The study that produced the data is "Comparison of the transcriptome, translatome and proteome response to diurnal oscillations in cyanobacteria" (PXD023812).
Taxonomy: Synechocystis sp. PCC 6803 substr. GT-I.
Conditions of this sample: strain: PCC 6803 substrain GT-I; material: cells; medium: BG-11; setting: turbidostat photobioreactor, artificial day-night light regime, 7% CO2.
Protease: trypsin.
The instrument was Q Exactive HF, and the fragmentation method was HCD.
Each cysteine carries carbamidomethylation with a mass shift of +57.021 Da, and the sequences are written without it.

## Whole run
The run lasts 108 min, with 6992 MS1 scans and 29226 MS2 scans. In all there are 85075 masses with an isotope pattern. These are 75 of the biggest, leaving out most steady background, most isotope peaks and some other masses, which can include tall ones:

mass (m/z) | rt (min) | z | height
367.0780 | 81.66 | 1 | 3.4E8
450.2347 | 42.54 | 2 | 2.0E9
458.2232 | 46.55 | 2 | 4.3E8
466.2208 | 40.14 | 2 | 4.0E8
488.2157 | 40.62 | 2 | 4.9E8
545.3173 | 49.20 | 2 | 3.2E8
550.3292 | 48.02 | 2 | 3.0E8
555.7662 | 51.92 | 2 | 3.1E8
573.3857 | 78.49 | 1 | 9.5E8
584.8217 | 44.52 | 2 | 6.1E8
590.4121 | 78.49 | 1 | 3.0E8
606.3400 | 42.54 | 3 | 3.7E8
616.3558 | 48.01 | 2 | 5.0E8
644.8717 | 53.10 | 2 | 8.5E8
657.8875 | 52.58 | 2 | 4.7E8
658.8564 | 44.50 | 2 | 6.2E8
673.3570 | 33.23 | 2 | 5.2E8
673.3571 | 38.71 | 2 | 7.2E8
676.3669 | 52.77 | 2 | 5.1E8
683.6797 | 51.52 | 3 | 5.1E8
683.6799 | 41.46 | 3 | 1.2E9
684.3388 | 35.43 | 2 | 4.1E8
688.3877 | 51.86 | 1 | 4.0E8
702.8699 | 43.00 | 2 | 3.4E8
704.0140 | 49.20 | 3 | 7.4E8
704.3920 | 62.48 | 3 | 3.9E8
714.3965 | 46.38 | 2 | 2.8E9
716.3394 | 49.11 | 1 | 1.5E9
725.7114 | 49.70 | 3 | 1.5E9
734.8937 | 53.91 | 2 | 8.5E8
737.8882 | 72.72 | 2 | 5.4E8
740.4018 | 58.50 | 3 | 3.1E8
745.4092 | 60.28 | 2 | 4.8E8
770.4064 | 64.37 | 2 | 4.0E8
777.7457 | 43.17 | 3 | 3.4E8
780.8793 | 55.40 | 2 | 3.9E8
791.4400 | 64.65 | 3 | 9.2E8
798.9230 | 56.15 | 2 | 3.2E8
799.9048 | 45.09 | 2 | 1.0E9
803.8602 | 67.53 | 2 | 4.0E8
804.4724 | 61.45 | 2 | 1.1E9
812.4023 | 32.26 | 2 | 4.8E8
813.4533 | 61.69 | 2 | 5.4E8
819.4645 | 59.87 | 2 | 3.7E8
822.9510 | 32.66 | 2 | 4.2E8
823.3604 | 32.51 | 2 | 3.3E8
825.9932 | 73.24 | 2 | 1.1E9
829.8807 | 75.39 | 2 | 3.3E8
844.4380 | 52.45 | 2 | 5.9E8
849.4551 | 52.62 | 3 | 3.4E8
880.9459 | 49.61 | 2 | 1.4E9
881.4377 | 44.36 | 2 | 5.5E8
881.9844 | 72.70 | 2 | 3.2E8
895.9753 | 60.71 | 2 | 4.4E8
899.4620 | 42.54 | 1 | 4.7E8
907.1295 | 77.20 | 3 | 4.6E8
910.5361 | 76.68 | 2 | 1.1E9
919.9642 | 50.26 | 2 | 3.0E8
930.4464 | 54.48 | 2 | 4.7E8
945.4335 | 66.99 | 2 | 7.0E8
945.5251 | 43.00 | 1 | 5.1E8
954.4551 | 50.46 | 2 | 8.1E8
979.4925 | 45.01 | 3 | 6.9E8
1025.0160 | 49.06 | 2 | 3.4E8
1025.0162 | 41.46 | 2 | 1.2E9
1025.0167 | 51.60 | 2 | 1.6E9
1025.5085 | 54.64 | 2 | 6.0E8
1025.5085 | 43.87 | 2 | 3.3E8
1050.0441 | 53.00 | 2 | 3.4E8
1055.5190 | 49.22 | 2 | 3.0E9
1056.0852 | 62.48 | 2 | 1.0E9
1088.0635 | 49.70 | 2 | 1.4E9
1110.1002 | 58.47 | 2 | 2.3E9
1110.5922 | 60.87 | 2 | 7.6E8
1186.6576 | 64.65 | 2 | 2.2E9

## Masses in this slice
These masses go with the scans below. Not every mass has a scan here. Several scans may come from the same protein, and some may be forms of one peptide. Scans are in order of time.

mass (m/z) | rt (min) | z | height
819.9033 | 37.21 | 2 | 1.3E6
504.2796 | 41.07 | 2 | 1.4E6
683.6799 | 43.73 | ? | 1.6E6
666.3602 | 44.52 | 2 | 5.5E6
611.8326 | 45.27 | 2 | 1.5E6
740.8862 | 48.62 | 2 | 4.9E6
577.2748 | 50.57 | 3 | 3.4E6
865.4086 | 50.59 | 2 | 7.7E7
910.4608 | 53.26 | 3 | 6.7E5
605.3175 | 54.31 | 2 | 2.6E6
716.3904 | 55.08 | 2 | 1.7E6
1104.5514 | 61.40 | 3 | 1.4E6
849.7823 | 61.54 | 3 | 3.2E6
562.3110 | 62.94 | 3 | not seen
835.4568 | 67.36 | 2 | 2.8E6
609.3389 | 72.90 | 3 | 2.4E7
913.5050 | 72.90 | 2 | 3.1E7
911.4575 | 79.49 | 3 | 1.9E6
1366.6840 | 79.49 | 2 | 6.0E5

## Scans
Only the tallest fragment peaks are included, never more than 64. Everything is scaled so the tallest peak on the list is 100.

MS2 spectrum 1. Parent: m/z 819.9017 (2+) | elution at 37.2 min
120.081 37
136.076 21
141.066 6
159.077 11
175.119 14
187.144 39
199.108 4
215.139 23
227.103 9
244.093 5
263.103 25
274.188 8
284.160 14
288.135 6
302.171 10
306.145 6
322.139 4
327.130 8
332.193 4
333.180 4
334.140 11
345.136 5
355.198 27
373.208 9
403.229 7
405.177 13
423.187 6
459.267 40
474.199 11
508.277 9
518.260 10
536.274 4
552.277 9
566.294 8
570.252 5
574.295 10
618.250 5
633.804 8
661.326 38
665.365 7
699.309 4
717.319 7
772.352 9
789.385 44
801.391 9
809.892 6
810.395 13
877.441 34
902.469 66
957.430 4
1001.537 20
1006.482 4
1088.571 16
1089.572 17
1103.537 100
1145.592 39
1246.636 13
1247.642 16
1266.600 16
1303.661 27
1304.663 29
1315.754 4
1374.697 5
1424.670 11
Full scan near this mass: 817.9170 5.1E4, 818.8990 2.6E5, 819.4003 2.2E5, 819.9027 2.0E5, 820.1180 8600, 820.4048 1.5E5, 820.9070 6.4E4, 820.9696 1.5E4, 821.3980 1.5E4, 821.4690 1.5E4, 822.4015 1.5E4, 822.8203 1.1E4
Likeliest peptide: TISAYPEPDVYAGQK (99%)
From: Slr1177 protein (slr1177, P74704)
Fragment ions: 136.076 imm. Y; 187.144 a2; 215.139 b2; 284.160 b3-H2O; 302.171 b3; 322.139 SAY internal; 332.193 y3; 355.198 b4-H2O; 373.208 b4; 403.229 y4; 508.277 a5; 518.260 b5-H2O; 536.274 b5; 552.277 y10 2+; 566.294 y5; 633.804 y11 2+; 665.365 y6; 877.441 y8; 1006.482 y9; 1103.537 y10; 1266.600 y11; 1424.670 y13

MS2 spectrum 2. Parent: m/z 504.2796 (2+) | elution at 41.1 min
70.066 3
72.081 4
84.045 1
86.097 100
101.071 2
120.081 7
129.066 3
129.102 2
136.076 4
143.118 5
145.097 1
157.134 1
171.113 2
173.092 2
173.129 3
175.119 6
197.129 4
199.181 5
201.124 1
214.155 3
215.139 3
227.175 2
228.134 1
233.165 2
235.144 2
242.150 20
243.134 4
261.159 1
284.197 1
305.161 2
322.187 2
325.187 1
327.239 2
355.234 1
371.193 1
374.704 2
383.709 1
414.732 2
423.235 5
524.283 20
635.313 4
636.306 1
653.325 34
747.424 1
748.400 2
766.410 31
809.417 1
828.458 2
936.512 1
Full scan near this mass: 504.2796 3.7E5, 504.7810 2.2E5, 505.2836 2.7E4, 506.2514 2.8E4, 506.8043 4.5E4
Likeliest peptide: AGILETTFR (99%)
From: Ketol-acid reductoisomerase (NADP(+)) (ilvC, P29107)
Fragment ions: 84.045 imm. E-H2O; 86.097 imm. L/I; 101.071 a2; 120.081 imm. F; 129.066 b2; 143.118 GI-CO internal; 171.113 GI internal; 175.119 y1; 199.181 IL-CO internal; 214.155 a3; 215.139 LE-CO internal; 227.175 IL internal; 242.150 b3; 243.134 LE internal; 284.197 GIL internal; 305.161 y2-NH3; 322.187 y2; 327.239 a4; 355.234 b4; 374.704 y6-H2O 2+; 383.709 y6 2+; 423.235 y3; 524.283 y4; 635.313 y5-H2O; 653.325 y5; 748.400 y6-H2O; 766.410 y6; 936.512 y8

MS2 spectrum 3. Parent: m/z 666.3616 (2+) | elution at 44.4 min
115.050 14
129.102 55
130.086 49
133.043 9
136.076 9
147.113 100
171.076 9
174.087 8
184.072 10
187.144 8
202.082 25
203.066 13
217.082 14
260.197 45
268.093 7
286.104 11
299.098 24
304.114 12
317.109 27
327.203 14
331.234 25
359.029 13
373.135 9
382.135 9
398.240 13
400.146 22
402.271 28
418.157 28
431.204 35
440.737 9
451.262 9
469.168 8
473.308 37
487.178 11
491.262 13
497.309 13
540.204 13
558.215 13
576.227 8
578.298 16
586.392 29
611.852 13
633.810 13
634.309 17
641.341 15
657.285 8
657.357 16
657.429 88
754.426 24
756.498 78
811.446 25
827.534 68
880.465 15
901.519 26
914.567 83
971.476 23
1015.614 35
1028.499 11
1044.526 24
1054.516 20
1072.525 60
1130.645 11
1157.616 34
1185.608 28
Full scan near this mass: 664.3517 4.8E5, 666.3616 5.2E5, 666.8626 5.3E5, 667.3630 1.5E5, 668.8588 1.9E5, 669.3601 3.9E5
Likeliest peptide: GGSDTSAVALAAALK (99%)
From: aspartate kinase (lysC, P74569)
Fragment ions: 115.050 b2; 129.102 y1-H2O; 130.086 y1-NH3; 147.113 y1; 174.087 a3; 184.072 b3-H2O; 202.082 b3; 203.066 SD internal; 217.082 DT internal; 260.197 y2; 286.104 SDT-H2O internal; 299.098 b4-H2O; 304.114 SDT internal; 317.109 b4; 327.203 ALAA internal; 331.234 y3; 400.146 b5-H2O; 402.271 y4; 418.157 b5; 473.308 y5; 487.178 b6-H2O; 558.215 b7-H2O; 576.227 b7; 586.392 y6; 657.285 b8-H2O; 657.357 prec-H2O 2+; 657.429 y7; 756.498 y8; 827.534 y9; 914.567 y10; 1015.614 y11; 1044.526 a13; 1054.516 b13-H2O; 1072.525 b13; 1130.645 y12; 1157.616 a14; 1185.608 b14

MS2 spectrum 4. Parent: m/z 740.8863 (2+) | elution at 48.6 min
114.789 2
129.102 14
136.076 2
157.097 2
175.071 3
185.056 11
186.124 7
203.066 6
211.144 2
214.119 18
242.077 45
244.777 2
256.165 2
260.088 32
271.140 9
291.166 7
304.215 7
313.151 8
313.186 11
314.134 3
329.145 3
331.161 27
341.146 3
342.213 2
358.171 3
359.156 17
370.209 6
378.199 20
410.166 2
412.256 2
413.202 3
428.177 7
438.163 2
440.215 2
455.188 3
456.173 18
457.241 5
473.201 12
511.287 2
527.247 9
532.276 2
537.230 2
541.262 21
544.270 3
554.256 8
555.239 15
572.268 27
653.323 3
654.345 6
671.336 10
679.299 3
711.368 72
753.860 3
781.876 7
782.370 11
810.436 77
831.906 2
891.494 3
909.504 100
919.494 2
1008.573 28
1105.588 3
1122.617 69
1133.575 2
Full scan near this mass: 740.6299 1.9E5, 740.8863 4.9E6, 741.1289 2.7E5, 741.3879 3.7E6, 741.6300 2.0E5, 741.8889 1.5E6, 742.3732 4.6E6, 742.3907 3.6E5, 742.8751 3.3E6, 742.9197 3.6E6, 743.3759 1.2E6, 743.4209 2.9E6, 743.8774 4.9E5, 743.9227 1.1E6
Likeliest peptide: DSGVNVVVGLYSGSK (99%)
From: Ketol-acid reductoisomerase (NADP(+)) (ilvC, P29107)
Fragment ions: 129.102 y1-H2O; 136.076 imm. Y; 157.097 GV internal; 175.071 a2; 185.056 b2-H2O; 186.124 VN-CO internal; 203.066 b2; 214.119 VN internal; 242.077 b3-H2O; 256.165 VVG internal; 260.088 b3; 271.140 GVN internal; 291.166 y3; 313.186 VNV internal; 331.161 a4; 341.146 b4-H2O; 358.171 SGVN internal; 359.156 b4; 370.209 GVNV internal; 378.199 y4; 412.256 VNVV internal; 455.188 b5-H2O; 456.173 b5-NH3; 473.201 b5; 541.262 y5; 544.270 a6; 554.256 b6-H2O; 555.239 b6-NH3; 572.268 b6; 653.323 b7-H2O; 654.345 y6; 671.336 b7; 711.368 y7; 810.436 y8; 891.494 y9-H2O; 909.504 y9; 1008.573 y10; 1105.588 y11-NH3; 1122.617 y11

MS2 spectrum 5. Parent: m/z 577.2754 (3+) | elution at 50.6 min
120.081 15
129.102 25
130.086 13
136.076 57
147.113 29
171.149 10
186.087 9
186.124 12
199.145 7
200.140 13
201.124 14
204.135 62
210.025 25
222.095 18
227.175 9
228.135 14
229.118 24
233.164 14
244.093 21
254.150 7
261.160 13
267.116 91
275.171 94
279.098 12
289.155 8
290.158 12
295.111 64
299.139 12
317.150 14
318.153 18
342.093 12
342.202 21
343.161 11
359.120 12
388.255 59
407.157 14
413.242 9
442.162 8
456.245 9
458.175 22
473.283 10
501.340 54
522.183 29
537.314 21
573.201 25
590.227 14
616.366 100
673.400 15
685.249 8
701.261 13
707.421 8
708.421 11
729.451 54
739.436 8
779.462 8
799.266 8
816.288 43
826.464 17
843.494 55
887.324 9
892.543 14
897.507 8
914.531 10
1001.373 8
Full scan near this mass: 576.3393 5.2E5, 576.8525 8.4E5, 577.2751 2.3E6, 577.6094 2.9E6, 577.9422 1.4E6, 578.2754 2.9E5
Likeliest peptide: MYYDQDANLDLLAGK (99%)
From: Ketol-acid reductoisomerase (NADP(+)) (ilvC, P29107)
Fragment ions: 129.102 y1-H2O; 130.086 y1-NH3; 136.076 imm. Y; 147.113 y1; 186.087 AN internal; 186.124 y2-H2O; 200.140 NL-CO internal; 201.124 LD-CO internal; 204.135 y2; 227.175 LL internal; 228.135 NL internal; 229.118 LD internal; 244.093 DQ internal; 267.116 a2; 275.171 y3; 279.098 YD internal; 295.111 b2; 342.202 LDL internal; 343.161 NLD internal; 359.120 DQD internal; 388.255 y4; 407.157 YDQ internal; 413.242 y8-H2O 2+; 442.162 YYD internal; 456.245 NLDL internal; 458.175 b3; 501.340 y5; 522.183 YDQD internal; 573.201 b4; 616.366 y6; 701.261 b5; 729.451 y7; 799.266 b6-NH3; 816.288 b6; 826.464 y8-NH3; 843.494 y8; 887.324 b7; 897.507 y9-NH3; 914.531 y9; 1001.373 b8

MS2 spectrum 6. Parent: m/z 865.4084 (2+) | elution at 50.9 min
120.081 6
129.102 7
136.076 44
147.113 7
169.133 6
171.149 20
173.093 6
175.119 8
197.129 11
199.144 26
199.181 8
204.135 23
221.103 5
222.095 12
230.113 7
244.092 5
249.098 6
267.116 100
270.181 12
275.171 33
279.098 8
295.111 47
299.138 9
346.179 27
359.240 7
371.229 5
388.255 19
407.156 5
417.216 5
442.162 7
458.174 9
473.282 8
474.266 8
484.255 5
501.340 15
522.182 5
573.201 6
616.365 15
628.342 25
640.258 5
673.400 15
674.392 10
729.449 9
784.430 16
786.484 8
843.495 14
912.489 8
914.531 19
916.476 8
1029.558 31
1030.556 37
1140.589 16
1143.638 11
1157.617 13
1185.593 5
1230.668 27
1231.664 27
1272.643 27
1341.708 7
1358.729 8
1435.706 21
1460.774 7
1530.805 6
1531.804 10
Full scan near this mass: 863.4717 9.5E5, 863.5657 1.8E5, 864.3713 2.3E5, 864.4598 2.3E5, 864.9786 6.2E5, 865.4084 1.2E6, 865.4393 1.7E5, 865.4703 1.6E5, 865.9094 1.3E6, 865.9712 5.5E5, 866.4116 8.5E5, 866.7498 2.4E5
The same neutral mass as scan 5, in a different charge state and at about the same time. The peaks in common include scan 5's y2, y3, y4, y5, y6, y7, y8 and y9.
Likeliest peptide: MYYDQDANLDLLAGK (99%)
From: Ketol-acid reductoisomerase (NADP(+)) (ilvC, P29107)
Fragment ions: 129.102 y1-H2O; 136.076 imm. Y; 147.113 y1; 204.135 y2; 244.092 DQ internal; 267.116 a2; 275.171 y3; 279.098 YD internal; 295.111 b2; 371.229 y4-NH3; 388.255 y4; 407.156 YDQ internal; 442.162 YYD internal; 458.174 b3; 501.340 y5; 522.182 YDQD internal; 573.201 b4; 616.365 y6; 729.449 y7; 843.495 y8; 914.531 y9; 1029.558 y10; 1140.589 y11-NH3; 1157.617 y11; 1272.643 y12; 1435.706 y13
Apparently also in the isolation window: VVATQSLDELSINAIR [z=2] - 175.119 y1; 199.144 b2; 270.181 b3; 359.240 y3; 473.282 y4; 673.400 y6; 786.484 y7; 1030.556 y9; 1143.638 y10; 1230.668 y11; 1358.729 y12; 1530.805 y14

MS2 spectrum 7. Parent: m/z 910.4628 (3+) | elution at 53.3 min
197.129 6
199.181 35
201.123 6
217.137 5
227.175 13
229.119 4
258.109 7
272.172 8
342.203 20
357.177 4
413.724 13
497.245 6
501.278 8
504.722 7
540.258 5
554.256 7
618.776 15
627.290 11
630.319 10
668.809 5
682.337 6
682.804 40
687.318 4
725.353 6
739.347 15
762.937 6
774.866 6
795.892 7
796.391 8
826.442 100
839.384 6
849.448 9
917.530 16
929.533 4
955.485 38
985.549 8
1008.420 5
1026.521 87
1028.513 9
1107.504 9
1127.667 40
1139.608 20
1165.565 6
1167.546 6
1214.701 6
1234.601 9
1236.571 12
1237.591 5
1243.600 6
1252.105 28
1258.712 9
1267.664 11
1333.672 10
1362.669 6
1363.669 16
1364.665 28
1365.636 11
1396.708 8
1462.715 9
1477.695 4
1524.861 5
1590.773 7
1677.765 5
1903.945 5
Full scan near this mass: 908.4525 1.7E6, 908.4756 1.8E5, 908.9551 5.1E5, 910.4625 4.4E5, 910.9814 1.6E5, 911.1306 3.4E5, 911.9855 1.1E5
Likeliest peptide: LIPQRN(+0.98)CFGFVEQIAEPVEQTPR (80%); else LIPQ(+0.98)RNCFGFVEQIAEPVEQTPR (15%)
From: Sll0518 protein (sll0518, Q55466)
Fragment ions (top candidate): 197.129 PV internal; 199.181 a2; 201.123 VE-CO internal; 227.175 b2; 229.119 VE internal; 258.109 EQ internal; 272.172 y2; 357.177 VEQ internal; 413.724 y7 2+; 497.245 PQRN(+0.98) internal; 501.278 y4; 630.319 y5; 795.892 b13 2+; 796.391 b13 2+ iso1; 826.442 y7; 955.485 y8; 1026.521 y9; 1139.608 y10; 1234.601 b10; 1243.600 y21-NH3 2+; 1252.105 y21 2+; 1267.664 y11; 1333.672 b11; 1396.708 y12; 1462.715 b12; 1590.773 b13; 1903.945 b16

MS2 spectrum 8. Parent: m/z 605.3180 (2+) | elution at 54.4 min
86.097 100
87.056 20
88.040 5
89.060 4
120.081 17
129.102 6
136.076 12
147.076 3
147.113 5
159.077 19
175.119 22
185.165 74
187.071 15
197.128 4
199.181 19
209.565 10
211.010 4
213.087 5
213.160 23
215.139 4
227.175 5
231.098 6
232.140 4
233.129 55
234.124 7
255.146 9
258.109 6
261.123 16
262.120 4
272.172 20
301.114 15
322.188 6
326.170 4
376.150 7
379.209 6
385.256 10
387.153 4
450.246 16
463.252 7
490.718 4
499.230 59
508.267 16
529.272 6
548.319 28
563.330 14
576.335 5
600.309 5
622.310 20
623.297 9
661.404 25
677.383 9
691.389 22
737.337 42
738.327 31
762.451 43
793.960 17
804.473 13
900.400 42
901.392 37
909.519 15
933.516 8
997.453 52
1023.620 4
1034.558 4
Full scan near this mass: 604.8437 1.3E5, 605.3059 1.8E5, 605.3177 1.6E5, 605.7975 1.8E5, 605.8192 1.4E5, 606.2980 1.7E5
Likeliest peptide: DANFTLYLPR (99%)
From: Sll0518 protein (sll0518, Q55466)
Fragment ions: 86.097 imm. L/I; 87.056 imm. N; 88.040 a1; 120.081 imm. F; 136.076 imm. Y; 159.077 a2; 175.119 y1; 187.071 b2; 255.146 y2-NH3; 272.172 y2; 301.114 b3; 385.256 y3; 548.319 y4; 661.404 y5; 762.451 y6; 909.519 y7

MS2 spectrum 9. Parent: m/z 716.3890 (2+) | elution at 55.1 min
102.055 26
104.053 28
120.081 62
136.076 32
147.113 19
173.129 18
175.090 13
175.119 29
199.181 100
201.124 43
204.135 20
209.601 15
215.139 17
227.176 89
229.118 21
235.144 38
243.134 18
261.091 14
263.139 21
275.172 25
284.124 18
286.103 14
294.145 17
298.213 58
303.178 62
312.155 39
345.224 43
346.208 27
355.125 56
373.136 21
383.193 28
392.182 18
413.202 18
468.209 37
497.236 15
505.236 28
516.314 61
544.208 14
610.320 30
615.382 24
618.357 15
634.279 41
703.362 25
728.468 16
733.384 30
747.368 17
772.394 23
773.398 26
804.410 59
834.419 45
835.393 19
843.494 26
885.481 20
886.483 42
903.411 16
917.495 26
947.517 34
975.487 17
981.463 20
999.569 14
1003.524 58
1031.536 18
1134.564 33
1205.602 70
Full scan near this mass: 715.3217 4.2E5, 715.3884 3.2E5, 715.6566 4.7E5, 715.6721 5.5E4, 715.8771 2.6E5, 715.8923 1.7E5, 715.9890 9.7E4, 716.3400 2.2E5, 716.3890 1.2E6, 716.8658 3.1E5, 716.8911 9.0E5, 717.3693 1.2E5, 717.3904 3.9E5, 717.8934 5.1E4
Likeliest peptide: ILAMCDLVGLAQK (99%)
From: Uncharacterized ABC transporter ATP-binding protein sll0415 (sll0415, P22040)
Fragment ions: 104.053 imm. M; 147.113 y1; 199.181 a2; 227.176 b2; 275.172 y2; 298.213 b3; 346.208 y3; 516.314 y5; 615.382 y6; 728.468 y7; 843.494 y8; 1003.524 y9; 1134.564 y10; 1205.602 y11

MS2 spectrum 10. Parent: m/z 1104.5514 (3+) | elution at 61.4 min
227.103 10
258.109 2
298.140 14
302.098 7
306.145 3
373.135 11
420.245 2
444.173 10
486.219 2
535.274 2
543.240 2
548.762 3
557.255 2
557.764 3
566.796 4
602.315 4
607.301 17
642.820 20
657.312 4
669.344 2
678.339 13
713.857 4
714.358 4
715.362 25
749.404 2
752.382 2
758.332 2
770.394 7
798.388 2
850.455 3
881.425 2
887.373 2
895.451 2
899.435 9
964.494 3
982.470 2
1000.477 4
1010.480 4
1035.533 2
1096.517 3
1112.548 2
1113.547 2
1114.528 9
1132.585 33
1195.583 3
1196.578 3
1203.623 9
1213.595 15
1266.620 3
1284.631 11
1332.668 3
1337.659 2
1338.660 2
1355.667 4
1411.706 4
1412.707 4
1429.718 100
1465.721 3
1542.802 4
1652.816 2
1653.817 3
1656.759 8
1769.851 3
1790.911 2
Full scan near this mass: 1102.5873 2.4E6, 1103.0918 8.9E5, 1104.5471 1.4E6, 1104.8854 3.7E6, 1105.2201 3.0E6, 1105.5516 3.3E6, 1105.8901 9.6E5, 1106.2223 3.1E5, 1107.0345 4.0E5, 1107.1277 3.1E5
Likeliest peptide: TPETDLLETNVAAADDLIPEAPANTTLDTTAK (90%); else PTETDLLETNVAAADDLIPEAPANTTLDTTAK (10%)
From: Sll0518 protein (sll0518, Q55466)
Fragment ions (top candidate): 227.103 PE internal; 258.109 AAD internal; 298.140 PEA internal; 302.098 ADD internal; 373.135 AADD internal; 420.245 y4; 535.274 y5; 566.796 y11 2+; 602.315 y12 2+; 657.312 b6; 669.344 PETDLL internal; 715.362 y14 2+; 749.404 y7; 752.382 b7-H2O; 770.394 b7; 850.455 y8; 881.425 b8-H2O; 899.435 b8; 964.494 y9; 982.470 b9-H2O; 1000.477 b9; 1035.533 y10; 1096.517 b10-H2O; 1114.528 b10; 1132.585 y11; 1195.583 b11-H2O; 1196.578 b11-NH3; 1203.623 y12; 1213.595 b11; 1266.620 b12-H2O; 1284.631 b12; 1332.668 y13; 1337.659 b13-H2O; 1338.660 b13-H2O iso1; 1355.667 b13; 1411.706 y14-H2O; 1412.707 y14-H2O iso1; 1429.718 y14; 1542.802 y15; 1656.759 b16; 1769.851 b17

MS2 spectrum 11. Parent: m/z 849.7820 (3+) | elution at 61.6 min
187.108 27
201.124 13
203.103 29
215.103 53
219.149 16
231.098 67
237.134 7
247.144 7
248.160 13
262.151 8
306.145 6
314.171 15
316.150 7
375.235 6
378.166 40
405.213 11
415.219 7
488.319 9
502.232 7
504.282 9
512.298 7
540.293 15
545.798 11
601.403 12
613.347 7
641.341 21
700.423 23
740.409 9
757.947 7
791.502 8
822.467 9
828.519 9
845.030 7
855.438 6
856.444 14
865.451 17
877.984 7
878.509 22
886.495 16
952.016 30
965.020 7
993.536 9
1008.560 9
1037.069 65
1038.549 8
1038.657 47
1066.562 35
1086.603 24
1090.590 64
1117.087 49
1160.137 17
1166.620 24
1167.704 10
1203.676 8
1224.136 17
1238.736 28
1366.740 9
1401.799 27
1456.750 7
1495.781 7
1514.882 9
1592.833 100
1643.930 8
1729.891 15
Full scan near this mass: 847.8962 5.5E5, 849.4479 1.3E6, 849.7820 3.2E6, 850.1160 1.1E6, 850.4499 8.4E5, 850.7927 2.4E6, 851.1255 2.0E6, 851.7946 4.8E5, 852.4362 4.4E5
Likeliest peptide: VDVTGFVVHPEYLPDNYLLISR at M+1 (99%)
From: Slr1177 protein (slr1177, P74704)
Fragment ions: 187.108 a2; 201.124 VT internal; 215.103 b2; 219.149 FV-CO internal; 237.134 VH internal; 247.144 FV internal; 262.151 y2; 306.145 TGF internal; 314.171 b3; 316.150 DVT internal; 375.235 y3; 405.213 VTGF internal; 415.219 b4; 488.319 y4; 504.282 NYLL internal; 545.798 y9 2+; 601.403 y5; 856.444 y14-H2O 2+; 865.451 y14 2+; 878.509 y7; 993.536 y8; 1066.562 y18 2+; 1090.590 y9; 1117.087 y19 2+; 1166.620 y20 2+; 1203.676 y10; 1224.136 y21 2+; 1366.740 y11; 1456.750 b13; 1495.781 y12; 1592.833 y13; 1729.891 y14

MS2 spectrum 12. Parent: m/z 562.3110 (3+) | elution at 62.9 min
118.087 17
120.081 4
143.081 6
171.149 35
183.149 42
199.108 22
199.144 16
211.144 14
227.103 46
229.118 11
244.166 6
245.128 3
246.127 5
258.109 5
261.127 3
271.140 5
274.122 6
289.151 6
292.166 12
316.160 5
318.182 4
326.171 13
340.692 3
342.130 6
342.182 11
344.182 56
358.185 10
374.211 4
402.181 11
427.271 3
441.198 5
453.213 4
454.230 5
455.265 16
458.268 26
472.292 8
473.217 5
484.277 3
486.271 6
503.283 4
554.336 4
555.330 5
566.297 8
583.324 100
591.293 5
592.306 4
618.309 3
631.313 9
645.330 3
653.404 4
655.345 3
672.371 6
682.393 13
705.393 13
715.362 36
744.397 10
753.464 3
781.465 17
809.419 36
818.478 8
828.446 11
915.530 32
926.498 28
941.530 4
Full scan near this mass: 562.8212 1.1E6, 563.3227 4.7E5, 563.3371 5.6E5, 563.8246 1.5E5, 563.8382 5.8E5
Likeliest peptide: AADLIM(+15.99)ILLPDEVQK (90%)
From: Ketol-acid reductoisomerase (NADP(+)) (ilvC, P29107)
Fragment ions: 143.081 b2; 258.109 b3; 358.185 y6 2+; 484.277 b5; 503.283 y4; 618.309 y5; 631.313 b6; 715.362 y6; 744.397 b7; 828.446 y7; 941.530 y8

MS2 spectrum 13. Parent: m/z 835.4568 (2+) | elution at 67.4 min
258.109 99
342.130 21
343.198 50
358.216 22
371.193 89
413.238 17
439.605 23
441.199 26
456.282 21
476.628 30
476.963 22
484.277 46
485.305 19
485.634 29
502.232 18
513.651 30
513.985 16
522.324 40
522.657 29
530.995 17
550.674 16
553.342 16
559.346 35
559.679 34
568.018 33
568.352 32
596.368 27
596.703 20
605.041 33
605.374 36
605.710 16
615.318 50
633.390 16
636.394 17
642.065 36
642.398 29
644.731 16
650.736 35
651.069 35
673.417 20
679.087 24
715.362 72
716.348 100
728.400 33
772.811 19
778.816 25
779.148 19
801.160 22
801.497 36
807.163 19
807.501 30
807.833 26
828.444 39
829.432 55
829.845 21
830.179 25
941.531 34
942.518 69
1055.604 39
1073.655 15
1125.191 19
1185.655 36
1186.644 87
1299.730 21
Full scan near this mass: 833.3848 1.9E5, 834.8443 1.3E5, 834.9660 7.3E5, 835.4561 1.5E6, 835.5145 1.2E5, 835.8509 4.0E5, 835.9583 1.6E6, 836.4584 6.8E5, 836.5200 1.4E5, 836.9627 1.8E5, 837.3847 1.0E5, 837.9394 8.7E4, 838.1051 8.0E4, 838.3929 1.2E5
Likeliest peptide: AADLIMILLPDEVQ(+0.98)K (90%)
From: Ketol-acid reductoisomerase (NADP(+)) (ilvC, P29107)
Fragment ions: 258.109 b3; 342.130 PDE internal; 343.198 a4; 358.216 LIM internal; 371.193 b4; 413.238 ADLI internal; 441.199 PDEV internal; 456.282 a5; 484.277 b5; 615.318 b6; 716.348 y6; 728.400 b7; 829.432 y7; 942.518 y8; 1055.604 y9; 1186.644 y10; 1299.730 y11

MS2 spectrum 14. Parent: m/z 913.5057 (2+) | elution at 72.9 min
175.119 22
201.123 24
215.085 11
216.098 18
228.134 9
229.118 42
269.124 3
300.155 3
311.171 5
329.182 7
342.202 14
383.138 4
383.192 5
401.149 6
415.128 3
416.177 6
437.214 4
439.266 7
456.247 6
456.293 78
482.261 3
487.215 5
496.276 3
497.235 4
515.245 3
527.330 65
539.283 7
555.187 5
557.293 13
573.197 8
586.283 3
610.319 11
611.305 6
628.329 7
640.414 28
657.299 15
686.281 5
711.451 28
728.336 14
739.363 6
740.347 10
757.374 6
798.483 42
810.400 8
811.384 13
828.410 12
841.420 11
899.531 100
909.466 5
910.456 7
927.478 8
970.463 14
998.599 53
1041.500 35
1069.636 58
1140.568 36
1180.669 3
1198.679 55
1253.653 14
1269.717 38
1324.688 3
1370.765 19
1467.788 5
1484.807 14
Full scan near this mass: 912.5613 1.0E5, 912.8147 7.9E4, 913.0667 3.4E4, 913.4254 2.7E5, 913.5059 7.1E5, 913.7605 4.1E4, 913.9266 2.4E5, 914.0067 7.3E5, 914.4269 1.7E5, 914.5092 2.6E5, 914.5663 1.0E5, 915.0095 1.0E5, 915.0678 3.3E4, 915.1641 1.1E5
Likeliest peptide: DLLNTAEAVTSAIAPALR (99%)
From: aspartate kinase (lysC, P74569)
Fragment ions: 175.119 y1; 201.123 a2; 216.098 NT internal; 228.134 LN internal; 229.118 b2; 300.155 EAV internal; 311.171 LNT-H2O internal; 329.182 LNT internal; 342.202 b3; 416.177 NTAE internal; 439.266 y4-NH3; 456.247 b4; 456.293 y4; 527.330 y5; 539.283 b5-H2O; 557.293 b5; 610.319 b6-H2O; 611.305 b6-NH3; 628.329 b6; 640.414 y6; 711.451 y7; 739.363 b7-H2O; 740.347 b7-NH3; 757.374 b7; 798.483 y8; 810.400 b8-H2O; 811.384 b8-NH3; 828.410 b8; 899.531 y9; 909.466 b9-H2O; 910.456 b9-NH3; 927.478 b9; 998.599 y10; 1069.636 y11; 1180.669 y12-H2O; 1198.679 y12; 1269.717 y13; 1370.765 y14; 1484.807 y15

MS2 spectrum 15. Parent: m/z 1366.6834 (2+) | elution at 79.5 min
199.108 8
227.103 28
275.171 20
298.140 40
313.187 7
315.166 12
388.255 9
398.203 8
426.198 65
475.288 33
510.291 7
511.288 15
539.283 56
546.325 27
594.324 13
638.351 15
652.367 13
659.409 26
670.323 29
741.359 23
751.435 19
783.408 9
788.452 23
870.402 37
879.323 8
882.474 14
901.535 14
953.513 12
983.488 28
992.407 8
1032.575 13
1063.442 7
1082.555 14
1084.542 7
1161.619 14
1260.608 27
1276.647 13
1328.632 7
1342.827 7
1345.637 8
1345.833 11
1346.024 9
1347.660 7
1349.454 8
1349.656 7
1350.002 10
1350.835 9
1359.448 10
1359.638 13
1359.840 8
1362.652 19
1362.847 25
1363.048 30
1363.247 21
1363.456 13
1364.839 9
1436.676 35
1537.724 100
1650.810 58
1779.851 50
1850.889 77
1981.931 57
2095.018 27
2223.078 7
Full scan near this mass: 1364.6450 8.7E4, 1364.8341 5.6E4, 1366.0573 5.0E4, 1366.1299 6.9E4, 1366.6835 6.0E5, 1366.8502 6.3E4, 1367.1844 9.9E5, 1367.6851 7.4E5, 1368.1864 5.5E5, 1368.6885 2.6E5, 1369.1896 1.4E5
Likeliest peptide: LVPEAQLMAEITCDEMLELASLGAK (99%)
From: aspartate kinase (lysC, P74569)
Fragment ions: 199.108 PE-CO internal; 227.103 PE internal; 275.171 y3; 298.140 PEA internal; 313.187 AQL internal; 388.255 y4; 426.198 PEAQ internal; 475.288 y5; 510.291 b5; 539.283 PEAQL internal; 546.325 y6; 638.351 b6; 659.409 y7; 670.323 PEAQLM internal; 751.435 b7; 788.452 y8; 882.474 b8; 901.535 y9; 953.513 b9; 1032.575 y10; 1082.555 b10; 1161.619 y11; 1260.608 y23 2+; 1276.647 y12; 1436.676 y13; 1537.724 y14; 1650.810 y15; 1779.851 y16; 1850.889 y17; 1981.931 y18; 2095.018 y19; 2223.078 y20

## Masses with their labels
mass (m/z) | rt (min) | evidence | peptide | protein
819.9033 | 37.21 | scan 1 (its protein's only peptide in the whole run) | TISAYPEPDVYAGQK | Slr1177 protein (P74704) (rests on one peptide)
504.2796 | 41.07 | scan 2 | AGILETTFR | ilvC
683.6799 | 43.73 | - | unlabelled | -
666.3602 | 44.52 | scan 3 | GGSDTSAVALAAALK | lysC
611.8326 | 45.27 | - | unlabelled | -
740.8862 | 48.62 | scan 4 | DSGVNVVVGLYSGSK | ilvC
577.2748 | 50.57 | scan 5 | MYYDQDANLDLLAGK | ilvC
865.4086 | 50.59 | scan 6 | MYYDQDANLDLLAGK | ilvC
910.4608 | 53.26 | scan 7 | LIPQRN(+0.98)CFGFVEQIAEPVEQTPR (site uncertain) | Sll0518 protein (Q55466)
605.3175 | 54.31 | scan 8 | DANFTLYLPR | Sll0518 protein (Q55466)
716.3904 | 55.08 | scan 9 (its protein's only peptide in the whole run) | ILAMCDLVGLAQK | sll0415 (rests on one peptide)
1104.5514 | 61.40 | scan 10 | TPETDLLETNVAAADDLIPEAPANTTLDTTAK | Sll0518 protein (Q55466)
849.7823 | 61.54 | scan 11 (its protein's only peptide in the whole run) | VDVTGFVVHPEYLPDNYLLISR at M+1 | Slr1177 protein (P74704) (rests on one peptide)
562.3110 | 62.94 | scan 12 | AADLIM(+15.99)ILLPDEVQK | ilvC
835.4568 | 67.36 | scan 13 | AADLIMILLPDEVQ(+0.98)K | ilvC
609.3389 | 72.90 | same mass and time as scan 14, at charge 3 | DLLNTAEAVTSAIAPALR | lysC
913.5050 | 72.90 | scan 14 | DLLNTAEAVTSAIAPALR | lysC
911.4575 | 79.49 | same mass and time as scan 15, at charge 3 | LVPEAQLMAEITCDEMLELASLGAK | lysC
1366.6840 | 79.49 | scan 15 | LVPEAQLMAEITCDEMLELASLGAK | lysC

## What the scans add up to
- Scans 1 and 11: 2 peptides of Slr1177 protein (slr1177, P74704). These scans cover residues 166-202 of its 282 residues.
- Scans 2, 4, 5, 6, 12 and 13: 4 peptides of Ketol-acid reductoisomerase (NADP(+)) (ilvC, P29107). These scans cover residues 4-18, 38-52, 73-87 and 177-185 of its 331 residues.
- Scans 3, 14 and 15: 3 peptides of aspartate kinase (lysC, P74569). These scans cover residues 153-167, 187-211 and 321-338 of its 600 residues.
- Scans 7, 8 and 10: 3 peptides of Sll0518 protein (sll0518, Q55466). These scans cover residues 53-84, 110-119 and 231-253 of its 385 residues.